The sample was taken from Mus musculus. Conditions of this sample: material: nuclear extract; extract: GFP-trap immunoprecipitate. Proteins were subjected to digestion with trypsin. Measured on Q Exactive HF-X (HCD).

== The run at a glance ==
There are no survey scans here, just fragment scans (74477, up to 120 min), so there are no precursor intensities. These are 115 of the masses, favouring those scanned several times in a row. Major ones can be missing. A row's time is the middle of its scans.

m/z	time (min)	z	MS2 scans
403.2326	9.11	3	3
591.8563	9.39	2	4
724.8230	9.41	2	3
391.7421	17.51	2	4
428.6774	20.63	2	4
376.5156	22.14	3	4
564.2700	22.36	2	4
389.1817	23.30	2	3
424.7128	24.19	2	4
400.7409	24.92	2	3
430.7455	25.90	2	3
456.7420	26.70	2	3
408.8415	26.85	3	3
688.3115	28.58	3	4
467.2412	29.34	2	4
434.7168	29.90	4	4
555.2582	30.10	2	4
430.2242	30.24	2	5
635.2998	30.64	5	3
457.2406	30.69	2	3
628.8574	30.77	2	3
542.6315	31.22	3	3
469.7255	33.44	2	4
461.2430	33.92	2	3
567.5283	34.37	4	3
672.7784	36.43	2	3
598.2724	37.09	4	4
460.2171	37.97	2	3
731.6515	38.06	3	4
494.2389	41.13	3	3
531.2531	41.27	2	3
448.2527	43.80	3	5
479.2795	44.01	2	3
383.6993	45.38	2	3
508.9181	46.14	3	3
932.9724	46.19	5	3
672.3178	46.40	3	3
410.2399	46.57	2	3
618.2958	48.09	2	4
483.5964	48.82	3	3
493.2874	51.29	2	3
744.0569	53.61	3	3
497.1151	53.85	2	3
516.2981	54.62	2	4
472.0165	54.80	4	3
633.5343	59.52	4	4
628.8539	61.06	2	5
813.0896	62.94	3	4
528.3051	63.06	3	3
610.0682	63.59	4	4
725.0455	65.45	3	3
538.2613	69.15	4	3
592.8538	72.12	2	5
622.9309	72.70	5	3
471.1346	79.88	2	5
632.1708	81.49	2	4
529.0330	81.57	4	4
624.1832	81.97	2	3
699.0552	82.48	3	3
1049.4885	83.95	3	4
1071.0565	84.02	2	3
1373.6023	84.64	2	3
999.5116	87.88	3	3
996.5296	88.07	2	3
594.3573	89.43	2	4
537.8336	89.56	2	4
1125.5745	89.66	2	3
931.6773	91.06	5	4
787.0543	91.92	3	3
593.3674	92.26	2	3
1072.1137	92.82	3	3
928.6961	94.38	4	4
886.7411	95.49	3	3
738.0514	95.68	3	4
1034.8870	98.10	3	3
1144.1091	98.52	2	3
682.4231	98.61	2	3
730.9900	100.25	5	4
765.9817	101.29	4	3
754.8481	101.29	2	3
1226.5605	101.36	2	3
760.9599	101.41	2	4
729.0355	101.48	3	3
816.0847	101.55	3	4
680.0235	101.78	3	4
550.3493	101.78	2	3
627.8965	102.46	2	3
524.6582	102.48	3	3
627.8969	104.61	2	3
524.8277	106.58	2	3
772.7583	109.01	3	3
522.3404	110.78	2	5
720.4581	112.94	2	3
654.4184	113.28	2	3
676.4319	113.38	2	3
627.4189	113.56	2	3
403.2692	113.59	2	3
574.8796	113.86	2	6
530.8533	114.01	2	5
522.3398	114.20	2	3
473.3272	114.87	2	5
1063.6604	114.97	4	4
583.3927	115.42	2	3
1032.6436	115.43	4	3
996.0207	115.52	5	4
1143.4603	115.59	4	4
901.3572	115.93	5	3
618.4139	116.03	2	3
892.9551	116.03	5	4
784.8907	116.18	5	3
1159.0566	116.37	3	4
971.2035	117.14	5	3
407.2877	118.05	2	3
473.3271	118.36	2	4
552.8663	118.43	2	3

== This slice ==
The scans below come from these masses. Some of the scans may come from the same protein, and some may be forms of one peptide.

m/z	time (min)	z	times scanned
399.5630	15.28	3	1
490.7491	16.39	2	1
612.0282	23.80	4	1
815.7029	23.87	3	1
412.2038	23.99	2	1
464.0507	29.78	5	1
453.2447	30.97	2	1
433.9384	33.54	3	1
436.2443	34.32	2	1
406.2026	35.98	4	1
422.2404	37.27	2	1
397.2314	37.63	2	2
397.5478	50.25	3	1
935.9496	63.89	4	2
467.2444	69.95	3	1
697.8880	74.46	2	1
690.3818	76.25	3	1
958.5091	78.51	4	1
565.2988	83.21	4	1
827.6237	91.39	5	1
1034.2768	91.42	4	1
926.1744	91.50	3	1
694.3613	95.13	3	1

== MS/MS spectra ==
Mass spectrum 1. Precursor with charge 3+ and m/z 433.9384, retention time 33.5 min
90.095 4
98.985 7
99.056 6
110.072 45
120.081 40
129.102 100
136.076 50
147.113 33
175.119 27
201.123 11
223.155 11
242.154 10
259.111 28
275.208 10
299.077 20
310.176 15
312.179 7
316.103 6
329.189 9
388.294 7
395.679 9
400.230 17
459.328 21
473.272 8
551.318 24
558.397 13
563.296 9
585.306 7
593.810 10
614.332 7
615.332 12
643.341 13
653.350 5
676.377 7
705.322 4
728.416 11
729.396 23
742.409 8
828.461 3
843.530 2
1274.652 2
Annotated peaks: 147.11 -> y1+ +K | 275.21 -> y2+ +K | 388.29 -> y3+ +L | 459.33 -> y4+ +A | 558.40 -> y5+ +V | 843.53 -> y8+ +GEV | 643.34 -> b6+ | 742.41 -> b7+ +V | 129.10 -> y1-H2O+
Peptide: NKLTGEVVALKK (prob. 99%)
From: Cyclin-dependent kinase 2 (Cdk2, P97377)

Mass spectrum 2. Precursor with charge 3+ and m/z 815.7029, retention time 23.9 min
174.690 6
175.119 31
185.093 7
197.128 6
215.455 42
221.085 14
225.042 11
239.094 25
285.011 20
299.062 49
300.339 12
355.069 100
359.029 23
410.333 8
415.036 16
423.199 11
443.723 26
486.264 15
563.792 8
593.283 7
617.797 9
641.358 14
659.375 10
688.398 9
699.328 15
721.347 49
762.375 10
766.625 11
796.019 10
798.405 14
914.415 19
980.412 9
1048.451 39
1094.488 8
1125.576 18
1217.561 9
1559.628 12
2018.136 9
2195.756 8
Annotated peaks: 175.12 -> y1+ +R | 593.28 -> y5+ | 721.35 -> y6+ +Q | 1048.45 -> y9+ +PDD | 980.41 -> y16++ | 1094.49 -> y18++ +VE | 486.26 -> b4+ | 443.72 -> b7++ +ERD | 617.80 -> b10++ +GQY | 699.33 -> b11++ +Y | 1217.56 -> b10-NH3+
Peptide: TRVEERDGQYYPDDQHSHGR (prob. 90%)
From: Scaffold attachment factor B2 (Safb2, Q80YR5)

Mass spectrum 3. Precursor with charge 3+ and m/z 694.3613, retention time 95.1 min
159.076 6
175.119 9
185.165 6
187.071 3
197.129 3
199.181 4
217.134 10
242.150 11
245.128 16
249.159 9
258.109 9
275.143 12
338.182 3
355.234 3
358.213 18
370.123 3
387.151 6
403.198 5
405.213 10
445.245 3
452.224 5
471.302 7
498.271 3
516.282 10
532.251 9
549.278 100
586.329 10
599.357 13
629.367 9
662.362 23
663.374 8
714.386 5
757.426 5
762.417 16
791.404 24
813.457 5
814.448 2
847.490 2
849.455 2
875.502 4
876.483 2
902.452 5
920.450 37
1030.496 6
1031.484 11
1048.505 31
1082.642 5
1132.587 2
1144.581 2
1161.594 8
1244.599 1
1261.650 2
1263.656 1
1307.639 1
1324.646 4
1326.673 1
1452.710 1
Annotated peaks: 175.12 -> y1+ +R | 338.18 -> y2+ +Y | 452.22 -> y3+ +N | 549.28 -> y4+ +P | 275.14 -> y4++ | 662.36 -> y5+ +I | 791.40 -> y6+ +E | 920.45 -> y7+ +E | 1048.51 -> y8+ +Q | 1161.59 -> y9+ +I | 1324.65 -> y10+ +Y | 1452.71 -> y11+ +Q | 159.08 -> b2+ +AS | 403.20 -> b4+ +PF | 516.28 -> b5+ +L | 629.37 -> b6+ +L | 757.43 -> b7+ +Q | 532.25 -> y4-NH3+ | 1030.50 -> y8-H2O+ | 1031.48 -> y8-NH3+ | 498.27 -> b5-H2O+ | 217.13 -> PF-CO internal | 242.15 -> LQ internal | 245.13 -> PF internal | 258.11 -> QE internal | 355.23 -> LLQ internal | 358.21 -> PFL internal | 387.15 -> QEE internal | 405.21 -> LQY internal | 445.25 -> SPFL internal | 599.36 -> PFLLQ internal | 762.42 -> PFLLQY internal
Peptide: ASPFLLQYIQEEIPNYR (prob. 99%)
From: Phosphoribosyl pyrophosphate synthase-associated protein 1 (Prpsap1, Q9D0M1)

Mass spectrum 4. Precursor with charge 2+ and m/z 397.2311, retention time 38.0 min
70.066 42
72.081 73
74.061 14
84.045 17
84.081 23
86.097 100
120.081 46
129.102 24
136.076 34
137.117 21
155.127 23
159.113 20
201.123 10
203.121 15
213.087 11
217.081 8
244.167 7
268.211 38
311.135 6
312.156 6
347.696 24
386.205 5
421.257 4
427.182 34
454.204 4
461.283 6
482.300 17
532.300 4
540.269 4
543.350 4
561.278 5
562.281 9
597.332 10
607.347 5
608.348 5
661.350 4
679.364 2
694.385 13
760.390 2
Annotated peaks: 155.13 -> y1+ +K[+8.0142] | 268.21 -> y2+ +L | 694.39 -> y6+ | 347.70 -> y6++ | 312.16 -> b3+ +VDP | 427.18 -> b4+ +D | 137.12 -> y1-H2O+ | 213.09 -> DP internal | 70.07 -> immonium P | 72.08 -> immonium V | 86.10 -> immonium L/I
Peptide: VDPDVLK[+8.0142] (prob. 65%); else VPDDVLK[+8.0142] (prob. 30%)
From: Protein BTG3 (Btg3, P50615), if the peptide is right

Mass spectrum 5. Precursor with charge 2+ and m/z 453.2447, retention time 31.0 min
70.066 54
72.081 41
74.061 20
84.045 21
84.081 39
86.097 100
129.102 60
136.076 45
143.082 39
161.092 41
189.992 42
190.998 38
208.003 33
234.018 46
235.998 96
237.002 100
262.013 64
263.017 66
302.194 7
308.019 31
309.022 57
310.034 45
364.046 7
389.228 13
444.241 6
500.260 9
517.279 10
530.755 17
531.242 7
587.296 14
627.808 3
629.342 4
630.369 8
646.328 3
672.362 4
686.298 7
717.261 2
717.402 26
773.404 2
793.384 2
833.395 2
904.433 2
Annotated peaks: 302.19 -> y2+ +FK[+8.0142] | 389.23 -> y3+ +S | 517.28 -> y4+ +Q | 630.37 -> y5+ +I | 717.40 -> y6+ +S | 500.26 -> y4-NH3+ | 161.09 -> a2+ | 444.24 -> p-H2O++ | 74.06 -> immonium T | 84.05 -> immonium Q-NH3 | 86.10 -> immonium L/I
Peptide: STSIQSFK[+8.0142] (prob. 85%)
From: Plastin-3 (Pls3, Q99K51)

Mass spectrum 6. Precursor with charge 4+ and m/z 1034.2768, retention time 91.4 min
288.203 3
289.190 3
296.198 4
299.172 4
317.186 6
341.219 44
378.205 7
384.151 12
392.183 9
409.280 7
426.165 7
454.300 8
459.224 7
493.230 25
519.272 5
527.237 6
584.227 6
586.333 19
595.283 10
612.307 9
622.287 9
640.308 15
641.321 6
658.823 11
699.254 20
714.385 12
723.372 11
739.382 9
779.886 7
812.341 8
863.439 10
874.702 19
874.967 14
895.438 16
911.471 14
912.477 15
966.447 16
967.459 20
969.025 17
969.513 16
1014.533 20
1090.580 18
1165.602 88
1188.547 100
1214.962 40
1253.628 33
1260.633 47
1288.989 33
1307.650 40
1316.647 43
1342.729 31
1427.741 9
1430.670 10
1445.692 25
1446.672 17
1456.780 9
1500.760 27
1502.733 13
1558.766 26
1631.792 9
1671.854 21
Annotated peaks: 519.27 -> y4+ | 1188.55 -> y9+ | 1316.65 -> y10+ +K | 658.82 -> y10++ | 1445.69 -> y11+ +E | 1558.77 -> y12+ +I | 779.89 -> y12++ | 1671.85 -> y13+ +I | 1165.60 -> y30+++ | 378.21 -> b3+ +TLY | 493.23 -> b4+ +D | 640.31 -> b5+ +F | 622.29 -> b5-H2O+ | 967.46 -> b17-H2O++ | 612.31 -> a5+ | 384.15 -> PGND internal | 392.18 -> LYD internal | 426.17 -> YDF internal
Peptide: TLYDFPGNDAEDLPFKKGELLVIIEKPEEQWWSAR (prob. 90%)
From: Crk-like protein (Crkl, P47941)

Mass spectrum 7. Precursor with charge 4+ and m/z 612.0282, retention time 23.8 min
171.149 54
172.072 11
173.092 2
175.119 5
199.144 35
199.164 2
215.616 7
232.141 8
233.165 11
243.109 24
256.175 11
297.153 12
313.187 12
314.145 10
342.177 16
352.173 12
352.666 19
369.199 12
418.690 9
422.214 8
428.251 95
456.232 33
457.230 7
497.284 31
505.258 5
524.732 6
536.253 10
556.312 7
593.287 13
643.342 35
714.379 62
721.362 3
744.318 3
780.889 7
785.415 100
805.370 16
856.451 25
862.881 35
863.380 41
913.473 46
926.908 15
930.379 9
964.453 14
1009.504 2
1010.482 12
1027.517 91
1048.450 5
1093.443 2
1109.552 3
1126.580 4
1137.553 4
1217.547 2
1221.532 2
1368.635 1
The same neutral mass as scan 2, at another charge and at about the same time. Shared peaks include scan 2's y1+, y5+, y6+ and y9+.
Annotated peaks: 175.12 -> y1+ +R | 232.14 -> y2+ +G | 369.20 -> y3+ +H | 456.23 -> y4+ +S | 593.29 -> y5+ +H | 297.15 -> y5++ | 721.36 -> y6+ +Q | 418.69 -> y7++ +D | 1048.45 -> y9+ +PD | 524.73 -> y9++ | 536.25 -> b9++ | 805.37 -> b13++ | 862.88 -> b14++ +D | 926.91 -> b15++ +Q | 352.17 -> y3-NH3+ | 352.67 -> y6-NH3++ | 1217.55 -> b10-NH3+ | 863.38 -> b14++ 13C
Peptide: TRVEERDGQYYPDDQHSHGR (prob. 90%)
From: Scaffold attachment factor B2 (Safb2, Q80YR5)

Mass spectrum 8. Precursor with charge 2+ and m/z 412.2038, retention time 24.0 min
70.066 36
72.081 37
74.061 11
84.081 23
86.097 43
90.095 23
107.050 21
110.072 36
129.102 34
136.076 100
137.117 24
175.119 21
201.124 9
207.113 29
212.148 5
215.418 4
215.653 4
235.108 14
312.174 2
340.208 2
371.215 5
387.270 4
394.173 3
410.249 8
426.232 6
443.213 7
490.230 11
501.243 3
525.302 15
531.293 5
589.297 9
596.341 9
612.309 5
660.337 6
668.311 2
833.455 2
Annotated peaks: 490.23 -> y4+ | 589.30 -> y5+ +V | 660.34 -> y6+ +A | 235.11 -> b2+ +YA | 426.23 -> y4-CH4SO+ | 525.30 -> y5-CH4SO+ | 596.34 -> y6-CH4SO+ | 207.11 -> a2+ | 72.08 -> immonium V | 136.08 -> immonium Y
Peptide: YAVSM[+15.9949]AR[+10.0083] (prob. 40%)
From: Plastin-3 (Pls3, Q99K51), if the peptide is right

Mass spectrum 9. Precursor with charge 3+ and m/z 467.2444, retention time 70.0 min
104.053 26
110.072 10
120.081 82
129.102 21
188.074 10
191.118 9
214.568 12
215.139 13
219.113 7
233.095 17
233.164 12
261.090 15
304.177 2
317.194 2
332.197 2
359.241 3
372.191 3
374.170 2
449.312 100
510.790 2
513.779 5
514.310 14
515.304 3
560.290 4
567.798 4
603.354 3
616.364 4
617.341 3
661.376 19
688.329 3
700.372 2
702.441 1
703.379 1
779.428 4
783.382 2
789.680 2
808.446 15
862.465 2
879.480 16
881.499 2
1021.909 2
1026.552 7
Annotated peaks: 514.31 -> y4+ | 661.38 -> y5+ +F | 808.45 -> y6+ +F | 879.48 -> y7+ +A | 1026.55 -> y8+ +F | 513.78 -> y8++ | 261.09 -> b2+ +ME | 374.17 -> b3+ +I | 129.10 -> y1-H2O+ | 862.47 -> y7-NH3+ | 233.10 -> a2+ | 191.12 -> FA-CO internal | 219.11 -> FA internal | 332.20 -> IFA internal | 104.05 -> immonium M | 120.08 -> immonium F
Peptide: MEIFAFFNRPK (prob. 99%)
From: Raftlin (Rftn1, Q6A0D4)

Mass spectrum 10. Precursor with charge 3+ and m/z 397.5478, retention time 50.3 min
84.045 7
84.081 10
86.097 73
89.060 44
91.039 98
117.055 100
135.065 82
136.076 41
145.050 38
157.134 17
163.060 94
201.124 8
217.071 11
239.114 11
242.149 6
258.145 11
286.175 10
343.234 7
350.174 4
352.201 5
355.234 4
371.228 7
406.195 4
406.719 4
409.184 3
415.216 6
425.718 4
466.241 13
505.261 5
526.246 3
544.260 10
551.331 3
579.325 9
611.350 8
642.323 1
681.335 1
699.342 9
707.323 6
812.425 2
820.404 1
Annotated peaks: 286.18 -> y2+ +TR[+10.0083] | 415.22 -> y3+ +E | 544.26 -> y4+ +E | 707.32 -> y5+ +Y | 820.40 -> y6+ +I | 201.12 -> b2+ +IS | 258.15 -> b3+ +G | 371.23 -> b4+ +L | 526.25 -> y4-H2O+ | 343.23 -> a4+ | 406.20 -> IYE internal | 84.05 -> immonium E-H2O | 86.10 -> immonium L/I | 136.08 -> immonium Y
Peptide: ISGLIYEETR[+10.0083] (prob. 95%)
From: Histone H4 (H4c1, P62806)

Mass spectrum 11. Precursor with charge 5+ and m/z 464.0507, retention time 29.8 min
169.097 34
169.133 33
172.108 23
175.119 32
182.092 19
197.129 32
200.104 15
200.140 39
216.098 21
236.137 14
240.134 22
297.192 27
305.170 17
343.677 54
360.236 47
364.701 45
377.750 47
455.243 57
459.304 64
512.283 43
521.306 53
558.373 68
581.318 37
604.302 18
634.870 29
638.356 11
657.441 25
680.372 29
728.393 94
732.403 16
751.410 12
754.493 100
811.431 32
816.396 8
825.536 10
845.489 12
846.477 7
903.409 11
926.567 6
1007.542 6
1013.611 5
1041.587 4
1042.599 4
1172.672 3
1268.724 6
Annotated peaks: 175.12 -> y1+ +R | 360.24 -> y3+ +KG | 604.30 -> y5+ +DE | 732.40 -> y6+ +K | 845.49 -> y7+ +I | 1041.59 -> y9+ +PV | 521.31 -> y9++ | 172.11 -> y3-NH3++ | 236.14 -> y4-H2O++ | 1042.60 -> y9+ 13C
Peptide: MSSVKEEQDIKPVIKDEKGR (prob. 90%)
From: Scaffold attachment factor B2 (Safb2, Q80YR5)
Further peaks fit a co-eluting peptide: SQKPAPAAPAKPGTSTAPVVVGKR/5 at m/z 463.87, with 216.10 -> b2+ | 459.30 -> y4+ | 512.28 -> b5+ | 558.37 -> y5+ | 657.44 -> y6+ | 680.37 -> b7+ | 751.41 -> b8+ | 754.49 -> y7+ | 825.54 -> y8+ | 1013.61 -> y10+

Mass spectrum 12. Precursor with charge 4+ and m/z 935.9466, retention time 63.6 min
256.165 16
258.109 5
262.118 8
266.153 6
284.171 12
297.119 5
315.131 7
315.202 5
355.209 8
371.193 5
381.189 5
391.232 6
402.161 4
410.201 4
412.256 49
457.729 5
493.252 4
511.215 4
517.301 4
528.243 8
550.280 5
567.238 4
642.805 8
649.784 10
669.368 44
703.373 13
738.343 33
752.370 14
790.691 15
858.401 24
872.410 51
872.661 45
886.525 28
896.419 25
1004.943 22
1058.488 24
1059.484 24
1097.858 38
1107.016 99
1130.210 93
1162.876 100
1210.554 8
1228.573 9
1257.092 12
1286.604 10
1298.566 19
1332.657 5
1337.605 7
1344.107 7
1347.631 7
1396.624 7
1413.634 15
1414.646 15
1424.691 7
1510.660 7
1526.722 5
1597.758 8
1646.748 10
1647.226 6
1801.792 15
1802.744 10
Annotated peaks: no ion series assigned
Peptide: no confident match

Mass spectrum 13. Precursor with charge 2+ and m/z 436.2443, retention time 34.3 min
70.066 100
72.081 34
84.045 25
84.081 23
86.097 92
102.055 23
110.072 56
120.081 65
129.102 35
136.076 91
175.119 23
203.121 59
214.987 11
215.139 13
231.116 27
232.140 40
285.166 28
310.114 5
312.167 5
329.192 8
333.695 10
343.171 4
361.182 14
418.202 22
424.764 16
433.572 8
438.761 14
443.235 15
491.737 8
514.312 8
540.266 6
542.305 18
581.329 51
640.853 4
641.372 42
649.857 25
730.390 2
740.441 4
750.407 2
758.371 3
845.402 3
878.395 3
Annotated peaks: 175.12 -> y1+ +R | 232.14 -> y2+ +G | 329.19 -> y3+ +P | 443.24 -> y4+ +N | 542.31 -> y5+ +V | 641.37 -> y6+ +V | 740.44 -> y7+ +V | 231.12 -> b2+ +MV | 312.17 -> y3-NH3+ | 203.12 -> a2+ | 70.07 -> immonium P | 72.08 -> immonium V
Peptide: MVVVNPGR (prob. 99%)
From: SWI/SNF-related matrix-associated actin-dependent regulator of chromatin subfamily A-like protein 1 (Smarcal1, Q8BJL0)

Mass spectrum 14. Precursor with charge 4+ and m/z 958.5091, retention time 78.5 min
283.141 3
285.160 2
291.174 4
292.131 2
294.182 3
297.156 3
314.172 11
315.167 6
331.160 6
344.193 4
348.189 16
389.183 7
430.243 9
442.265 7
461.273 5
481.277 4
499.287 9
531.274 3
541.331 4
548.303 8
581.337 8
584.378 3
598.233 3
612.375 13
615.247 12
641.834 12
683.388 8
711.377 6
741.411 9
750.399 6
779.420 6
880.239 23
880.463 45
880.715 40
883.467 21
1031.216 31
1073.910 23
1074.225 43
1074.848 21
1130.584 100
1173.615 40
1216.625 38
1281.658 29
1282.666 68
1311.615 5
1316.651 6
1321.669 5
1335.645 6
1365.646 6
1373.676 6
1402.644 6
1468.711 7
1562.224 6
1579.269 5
Annotated peaks: 348.19 -> y3+ +NSK | 461.27 -> y4+ +L | 548.30 -> y5+ +S | 750.40 -> y7+ +TT | 883.47 -> y24+++ | 1130.58 -> y31+++ | 314.17 -> b3+ +ALE | 442.27 -> b4+ +K | 499.29 -> b5+ +G | 612.38 -> b6+ +L | 741.41 -> b7+ +E | 779.42 -> b14++ | 331.16 -> y3-NH3+ | 531.27 -> y5-NH3+ | 1373.68 -> y25-NH3++ | 481.28 -> b5-H2O+ | 584.38 -> a6+ | 297.16 -> EKG-H2O internal | 315.17 -> EKG internal
Peptide: ALEKGLEILTDMSRPVQLSDRETLLNSATTSLNSK (prob. 90%)
From: T-complex protein 1 subunit delta (Cct4, P80315)

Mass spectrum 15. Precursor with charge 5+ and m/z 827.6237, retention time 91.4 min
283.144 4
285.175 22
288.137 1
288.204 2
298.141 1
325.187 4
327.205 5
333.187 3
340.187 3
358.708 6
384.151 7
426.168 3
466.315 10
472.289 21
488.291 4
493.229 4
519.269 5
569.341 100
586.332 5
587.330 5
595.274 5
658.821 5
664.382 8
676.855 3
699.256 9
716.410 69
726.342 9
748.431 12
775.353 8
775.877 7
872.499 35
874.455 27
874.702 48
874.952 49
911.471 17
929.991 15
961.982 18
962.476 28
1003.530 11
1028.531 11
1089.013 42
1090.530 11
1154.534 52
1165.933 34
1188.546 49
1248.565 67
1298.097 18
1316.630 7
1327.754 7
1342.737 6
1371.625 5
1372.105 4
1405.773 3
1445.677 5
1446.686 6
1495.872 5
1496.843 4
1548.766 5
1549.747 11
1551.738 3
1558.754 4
The same neutral mass as scan 6, at another charge and at about the same time. Shared peaks include that scan's b4+, y4+, y9+, y10+, y10++, y11+ and y12+.
Annotated peaks: 333.19 -> y3+ +SAR | 519.27 -> y4+ +W | 1188.55 -> y9+ | 1316.63 -> y10+ +K | 658.82 -> y10++ | 1445.68 -> y11+ +E | 1558.75 -> y12+ +I | 493.23 -> b4+ | 1446.69 -> y11+ 13C
Peptide: TLYDFPGNDAEDLPFKKGELLVIIEKPEEQWWSAR (prob. 60%)
From: Crk-like protein (Crkl, P47941), if the peptide is right

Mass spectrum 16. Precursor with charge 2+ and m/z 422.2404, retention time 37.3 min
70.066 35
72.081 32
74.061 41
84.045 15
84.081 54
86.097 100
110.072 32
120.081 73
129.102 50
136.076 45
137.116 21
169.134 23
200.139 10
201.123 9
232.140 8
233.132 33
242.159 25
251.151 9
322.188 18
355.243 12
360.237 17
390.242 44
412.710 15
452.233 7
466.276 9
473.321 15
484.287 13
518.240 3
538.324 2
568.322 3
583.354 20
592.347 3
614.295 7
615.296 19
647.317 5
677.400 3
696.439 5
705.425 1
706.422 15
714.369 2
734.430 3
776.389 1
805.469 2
Annotated peaks: 242.16 -> y2+ +SK[+8.0142] | 355.24 -> y3+ +L | 484.29 -> y4+ +E | 583.35 -> y5+ +V | 696.44 -> y6+ +L | 137.12 -> y1-H2O+ | 466.28 -> y4-H2O+ | 538.32 -> b5-CH4SO+ | 233.13 -> a2+ | 390.24 -> p-CH4SO++ | 72.08 -> immonium V | 84.05 -> immonium E-H2O | 86.10 -> immonium L/I
Peptide: M[+15.9949]LVELSK[+8.0142] (prob. 90%)
From: T-complex protein 1 subunit delta (Cct4, P80315)

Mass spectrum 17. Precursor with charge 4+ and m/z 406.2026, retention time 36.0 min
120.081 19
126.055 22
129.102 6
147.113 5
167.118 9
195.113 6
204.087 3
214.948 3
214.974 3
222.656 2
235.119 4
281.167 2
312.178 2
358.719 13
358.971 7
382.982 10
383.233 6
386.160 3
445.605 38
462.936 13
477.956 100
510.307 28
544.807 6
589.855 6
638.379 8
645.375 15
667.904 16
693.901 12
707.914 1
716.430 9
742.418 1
Annotated peaks: no ion series assigned
Peptide: unidentified

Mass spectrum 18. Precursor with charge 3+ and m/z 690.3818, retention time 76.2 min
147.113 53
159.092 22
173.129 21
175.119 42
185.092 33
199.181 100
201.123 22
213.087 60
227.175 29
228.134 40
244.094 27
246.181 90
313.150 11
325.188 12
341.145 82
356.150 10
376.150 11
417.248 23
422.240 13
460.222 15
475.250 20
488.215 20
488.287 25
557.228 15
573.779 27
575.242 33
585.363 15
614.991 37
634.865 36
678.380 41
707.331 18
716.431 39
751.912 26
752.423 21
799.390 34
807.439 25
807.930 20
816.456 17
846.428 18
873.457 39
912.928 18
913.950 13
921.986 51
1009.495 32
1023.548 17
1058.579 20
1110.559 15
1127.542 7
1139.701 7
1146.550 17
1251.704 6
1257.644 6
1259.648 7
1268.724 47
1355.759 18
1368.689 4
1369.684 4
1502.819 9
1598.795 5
Annotated peaks: 147.11 -> y1+ +K | 246.18 -> y2+ +V | 475.25 -> y4+ +ND | 716.43 -> y6+ +LK | 1058.58 -> y9+ +NEV | 1268.72 -> y11+ +PL | 634.87 -> y11++ | 1355.76 -> y12+ +S | 678.38 -> y12++ | 1502.82 -> y13+ +F | 751.91 -> y13++ | 873.46 -> y15++ +DQ | 921.99 -> y16++ +P | 614.99 -> y16+++ | 227.18 -> b2+ +IL | 1251.70 -> y11-NH3+ | 807.44 -> y14-NH3++ | 199.18 -> a2+ | 185.09 -> SP internal | 213.09 -> PD internal | 228.13 -> LN internal | 244.09 -> DQ internal | 325.19 -> PLN internal | 341.15 -> PDQ internal | 460.22 -> QFSP internal | 488.22 -> PDQF internal | 575.24 -> PDQFS internal
Peptide: ILPDQFSPLNEVLKNDVK (prob. 99%)
From: DmX-like protein 1 (Dmxl1, Q6PNC0)

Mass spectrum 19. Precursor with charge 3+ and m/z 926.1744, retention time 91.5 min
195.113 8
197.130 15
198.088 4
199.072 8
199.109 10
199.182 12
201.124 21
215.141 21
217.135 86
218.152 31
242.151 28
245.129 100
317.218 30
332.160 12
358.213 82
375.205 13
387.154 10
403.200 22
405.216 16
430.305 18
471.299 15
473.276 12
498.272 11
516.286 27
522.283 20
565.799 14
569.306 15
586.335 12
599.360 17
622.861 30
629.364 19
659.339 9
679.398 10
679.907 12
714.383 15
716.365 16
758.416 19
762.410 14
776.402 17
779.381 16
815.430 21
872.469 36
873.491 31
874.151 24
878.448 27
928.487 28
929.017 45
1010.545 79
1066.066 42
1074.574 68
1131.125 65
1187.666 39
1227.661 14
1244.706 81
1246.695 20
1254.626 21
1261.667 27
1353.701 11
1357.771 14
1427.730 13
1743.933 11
Relative to scan 3, the neutral mass is about 695.44 Da heavier. The peaks in common include scan 3's b4+, b5+ and b6+. Moved by the same mass, divided by the ion's charge: scan 3's y4+ to 1244.71 (y11+ here), y4++ to 622.86 (y11++ here), y8+ to 1743.93 (y15+ here).
Annotated peaks: 218.15 -> y2+ +AK | 317.22 -> y3+ +V | 430.31 -> y4+ +I | 1244.71 -> y11+ | 622.86 -> y11++ | 1357.77 -> y12+ +I | 679.40 -> y12++ | 1743.93 -> y15+ +QEE | 872.47 -> y15++ | 929.02 -> y16++ +I | 1010.55 -> y17++ +Y | 1074.57 -> y18++ +Q | 1131.13 -> y19++ +L | 1187.67 -> y20++ +L | 403.20 -> b4+ | 516.29 -> b5+ +L | 629.36 -> b6+ +L | 201.12 -> y2-NH3+ | 1227.66 -> y11-NH3+ | 1066.07 -> y18-NH3++ | 498.27 -> b5-H2O+ | 375.21 -> a4+ | 217.14 -> PF-CO internal | 242.15 -> LQ internal | 245.13 -> PF internal | 332.16 -> SPF internal | 358.21 -> PFL internal | 387.15 -> QEE internal | 405.22 -> LQY internal | 471.30 -> PFLL internal
Peptide: ASPFLLQYIQEEIPNYRNAVIVAK (prob. 90%)
From: Phosphoribosyl pyrophosphate synthase-associated protein 1 (Prpsap1, Q9D0M1)

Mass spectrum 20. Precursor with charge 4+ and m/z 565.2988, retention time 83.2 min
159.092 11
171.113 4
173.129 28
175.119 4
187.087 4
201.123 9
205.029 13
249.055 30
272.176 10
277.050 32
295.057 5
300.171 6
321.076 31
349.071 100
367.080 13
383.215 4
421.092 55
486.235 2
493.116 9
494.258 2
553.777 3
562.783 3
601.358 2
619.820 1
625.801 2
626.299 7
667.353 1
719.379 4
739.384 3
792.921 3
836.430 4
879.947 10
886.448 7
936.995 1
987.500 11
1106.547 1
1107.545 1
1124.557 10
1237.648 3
Annotated peaks: 175.12 -> y1+ +R | 383.22 -> y3+ +HA | 626.30 -> y5+ +NE | 739.38 -> y6+ +I | 886.45 -> y7+ +F | 987.50 -> y8+ +T | 494.26 -> y8++ | 1124.56 -> y9+ +H | 562.78 -> y9++ | 1237.65 -> y10+ +L | 719.38 -> y12++ +SL | 792.92 -> y13++ +F | 836.43 -> y14++ +S | 879.95 -> y15++ +S | 300.17 -> b2+ +IW | 1106.55 -> y9-H2O+ | 553.78 -> y9-H2O++ | 667.35 -> y11-NH3++ | 272.18 -> a2+ | 159.09 -> immonium W | 1107.55 -> y9-H2O+ 13C
Peptide: IWSLSSFSLLHTFINEHAR (prob. 99%)
From: DmX-like protein 1 (Dmxl1, Q6PNC0)

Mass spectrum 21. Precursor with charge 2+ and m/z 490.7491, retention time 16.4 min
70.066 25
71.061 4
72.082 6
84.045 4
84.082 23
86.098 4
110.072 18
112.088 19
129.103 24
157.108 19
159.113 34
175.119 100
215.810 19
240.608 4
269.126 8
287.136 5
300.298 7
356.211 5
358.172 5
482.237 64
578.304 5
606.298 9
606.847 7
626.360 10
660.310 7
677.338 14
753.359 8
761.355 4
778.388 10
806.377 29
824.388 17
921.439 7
Annotated peaks: 175.12 -> y1+ +R | 753.36 -> y6+ | 824.39 -> y7+ +A | 356.21 -> b3+ +RAQ | 606.30 -> b5+ +SY | 677.34 -> b6+ +A | 806.38 -> b7+ +E | 157.11 -> y1-H2O+ | 287.14 -> y2-NH3+ | 358.17 -> y3-NH3+ | 660.31 -> b6-NH3+ | 578.30 -> a5+ | 778.39 -> a7+ | 482.24 -> p-NH3++ | 84.05 -> immonium E-H2O | 112.09 -> immonium R-NH3
Peptide: RAQSYAER (prob. 99%)
From: Phosphoribosyl pyrophosphate synthase-associated protein 1 (Prpsap1, Q9D0M1)

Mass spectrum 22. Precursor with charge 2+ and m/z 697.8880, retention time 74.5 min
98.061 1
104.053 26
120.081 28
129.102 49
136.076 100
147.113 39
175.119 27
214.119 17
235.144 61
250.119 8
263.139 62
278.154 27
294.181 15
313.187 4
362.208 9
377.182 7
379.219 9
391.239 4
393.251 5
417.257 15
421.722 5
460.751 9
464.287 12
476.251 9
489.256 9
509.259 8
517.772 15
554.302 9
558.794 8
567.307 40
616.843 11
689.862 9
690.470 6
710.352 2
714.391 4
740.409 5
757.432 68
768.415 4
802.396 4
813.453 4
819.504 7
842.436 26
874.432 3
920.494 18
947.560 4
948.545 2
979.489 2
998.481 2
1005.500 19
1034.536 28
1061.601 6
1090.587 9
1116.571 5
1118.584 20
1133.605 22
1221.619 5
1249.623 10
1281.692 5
Annotated peaks: 147.11 -> y1+ +K | 294.18 -> y2+ +F | 393.25 -> y3+ +V | 464.29 -> y4+ +A | 819.50 -> y7+ +ELI | 947.56 -> y8+ +Q | 1061.60 -> y9+ +N | 1281.69 -> y11+ +GY | 129.10 -> y1-H2O+ | 120.08 -> immonium F | 136.08 -> immonium Y
Peptide: IGYNQELIAVFK (prob. 99%)
From: SWI/SNF-related matrix-associated actin-dependent regulator of chromatin subfamily A-like protein 1 (Smarcal1, Q8BJL0)

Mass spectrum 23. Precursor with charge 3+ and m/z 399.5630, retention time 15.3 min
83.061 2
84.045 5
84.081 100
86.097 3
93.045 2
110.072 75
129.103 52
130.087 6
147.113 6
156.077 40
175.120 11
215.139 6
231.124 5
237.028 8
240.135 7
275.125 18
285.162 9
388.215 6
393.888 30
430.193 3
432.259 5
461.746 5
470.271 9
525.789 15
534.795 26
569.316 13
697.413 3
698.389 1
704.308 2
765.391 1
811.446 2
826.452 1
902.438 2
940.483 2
Annotated peaks: 147.11 -> y1+ +K | 432.26 -> y3+ +RE | 569.32 -> y4+ +H | 285.16 -> y4++ | 697.41 -> y5+ +K | 826.45 -> y6+ +E | 470.27 -> y7++ +L | 534.80 -> y8++ +E | 525.79 -> b8++ | 129.10 -> y1-H2O+ | 130.09 -> y1-NH3+ | 240.14 -> b2-H2O+ | 393.89 -> p-NH3+++ | 84.05 -> immonium E-H2O | 84.08 -> immonium K-NH3 | 86.10 -> immonium L/I | 110.07 -> immonium H
Peptide: KELEKHREK (prob. 99%)
From: Protein FAM133B (Fam133b, Q9CVI2)

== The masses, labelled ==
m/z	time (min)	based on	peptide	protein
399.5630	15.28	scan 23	KELEKHREK	Fam133b
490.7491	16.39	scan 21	RAQSYAER	Prpsap1
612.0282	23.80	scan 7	TRVEERDGQYYPDDQHSHGR	Safb2
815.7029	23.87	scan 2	TRVEERDGQYYPDDQHSHGR	Safb2
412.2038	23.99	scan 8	YAVSM[+15.9949]AR[+10.0083] (only a guess)	Pls3, if the peptide is right
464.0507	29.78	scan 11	MSSVKEEQDIKPVIKDEKGR	Safb2
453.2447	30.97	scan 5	STSIQSFK[+8.0142]	Pls3
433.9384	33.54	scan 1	NKLTGEVVALKK	Cdk2
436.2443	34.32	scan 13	MVVVNPGR	Smarcal1
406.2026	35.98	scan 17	unassigned	-
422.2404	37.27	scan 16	M[+15.9949]LVELSK[+8.0142]	Cct4
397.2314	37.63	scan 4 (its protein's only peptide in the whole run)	VDPDVLK[+8.0142] (uncertain)	Btg3, if the peptide is right (rests on one peptide)
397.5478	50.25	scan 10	ISGLIYEETR[+10.0083]	H4c1
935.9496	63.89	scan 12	unassigned	-
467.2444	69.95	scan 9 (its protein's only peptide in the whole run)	MEIFAFFNRPK	Rftn1 (rests on one peptide)
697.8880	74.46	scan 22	IGYNQELIAVFK	Smarcal1
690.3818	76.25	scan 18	ILPDQFSPLNEVLKNDVK	Dmxl1
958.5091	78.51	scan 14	ALEKGLEILTDMSRPVQLSDRETLLNSATTSLNSK	Cct4
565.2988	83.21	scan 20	IWSLSSFSLLHTFINEHAR	Dmxl1
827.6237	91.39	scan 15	TLYDFPGNDAEDLPFKKGELLVIIEKPEEQWWSAR (uncertain)	Crkl, if the peptide is right
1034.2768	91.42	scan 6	TLYDFPGNDAEDLPFKKGELLVIIEKPEEQWWSAR	Crkl
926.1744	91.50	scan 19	ASPFLLQYIQEEIPNYRNAVIVAK	Prpsap1
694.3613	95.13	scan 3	ASPFLLQYIQEEIPNYR	Prpsap1

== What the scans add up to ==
- Scans 2, 7 and 11: 2 peptides of Scaffold attachment factor B2 (Safb2, Q80YR5). These scans cover residues 425-444 and 831-850 of its 991 residues.
- Scans 3, 19 and 21: 3 peptides of Phosphoribosyl pyrophosphate synthase-associated protein 1 (Prpsap1, Q9D0M1). These scans cover residues 153-176 and 183-190 of its 356 residues.
- Scans 13 and 22: 2 peptides of SWI/SNF-related matrix-associated actin-dependent regulator of chromatin subfamily A-like protein 1 (Smarcal1, Q8BJL0). These scans cover residues 218-229 and 620-627 of its 910 residues.
- Scans 14 and 16: 2 peptides of T-complex protein 1 subunit delta (Cct4, P80315). These scans cover residues 90-96 and 140-174 of its 539 residues.
- Scans 18 and 20: 2 peptides of DmX-like protein 1 (Dmxl1, Q6PNC0). These scans cover residues 2940-2958 and 2993-3010 of its 3013 residues.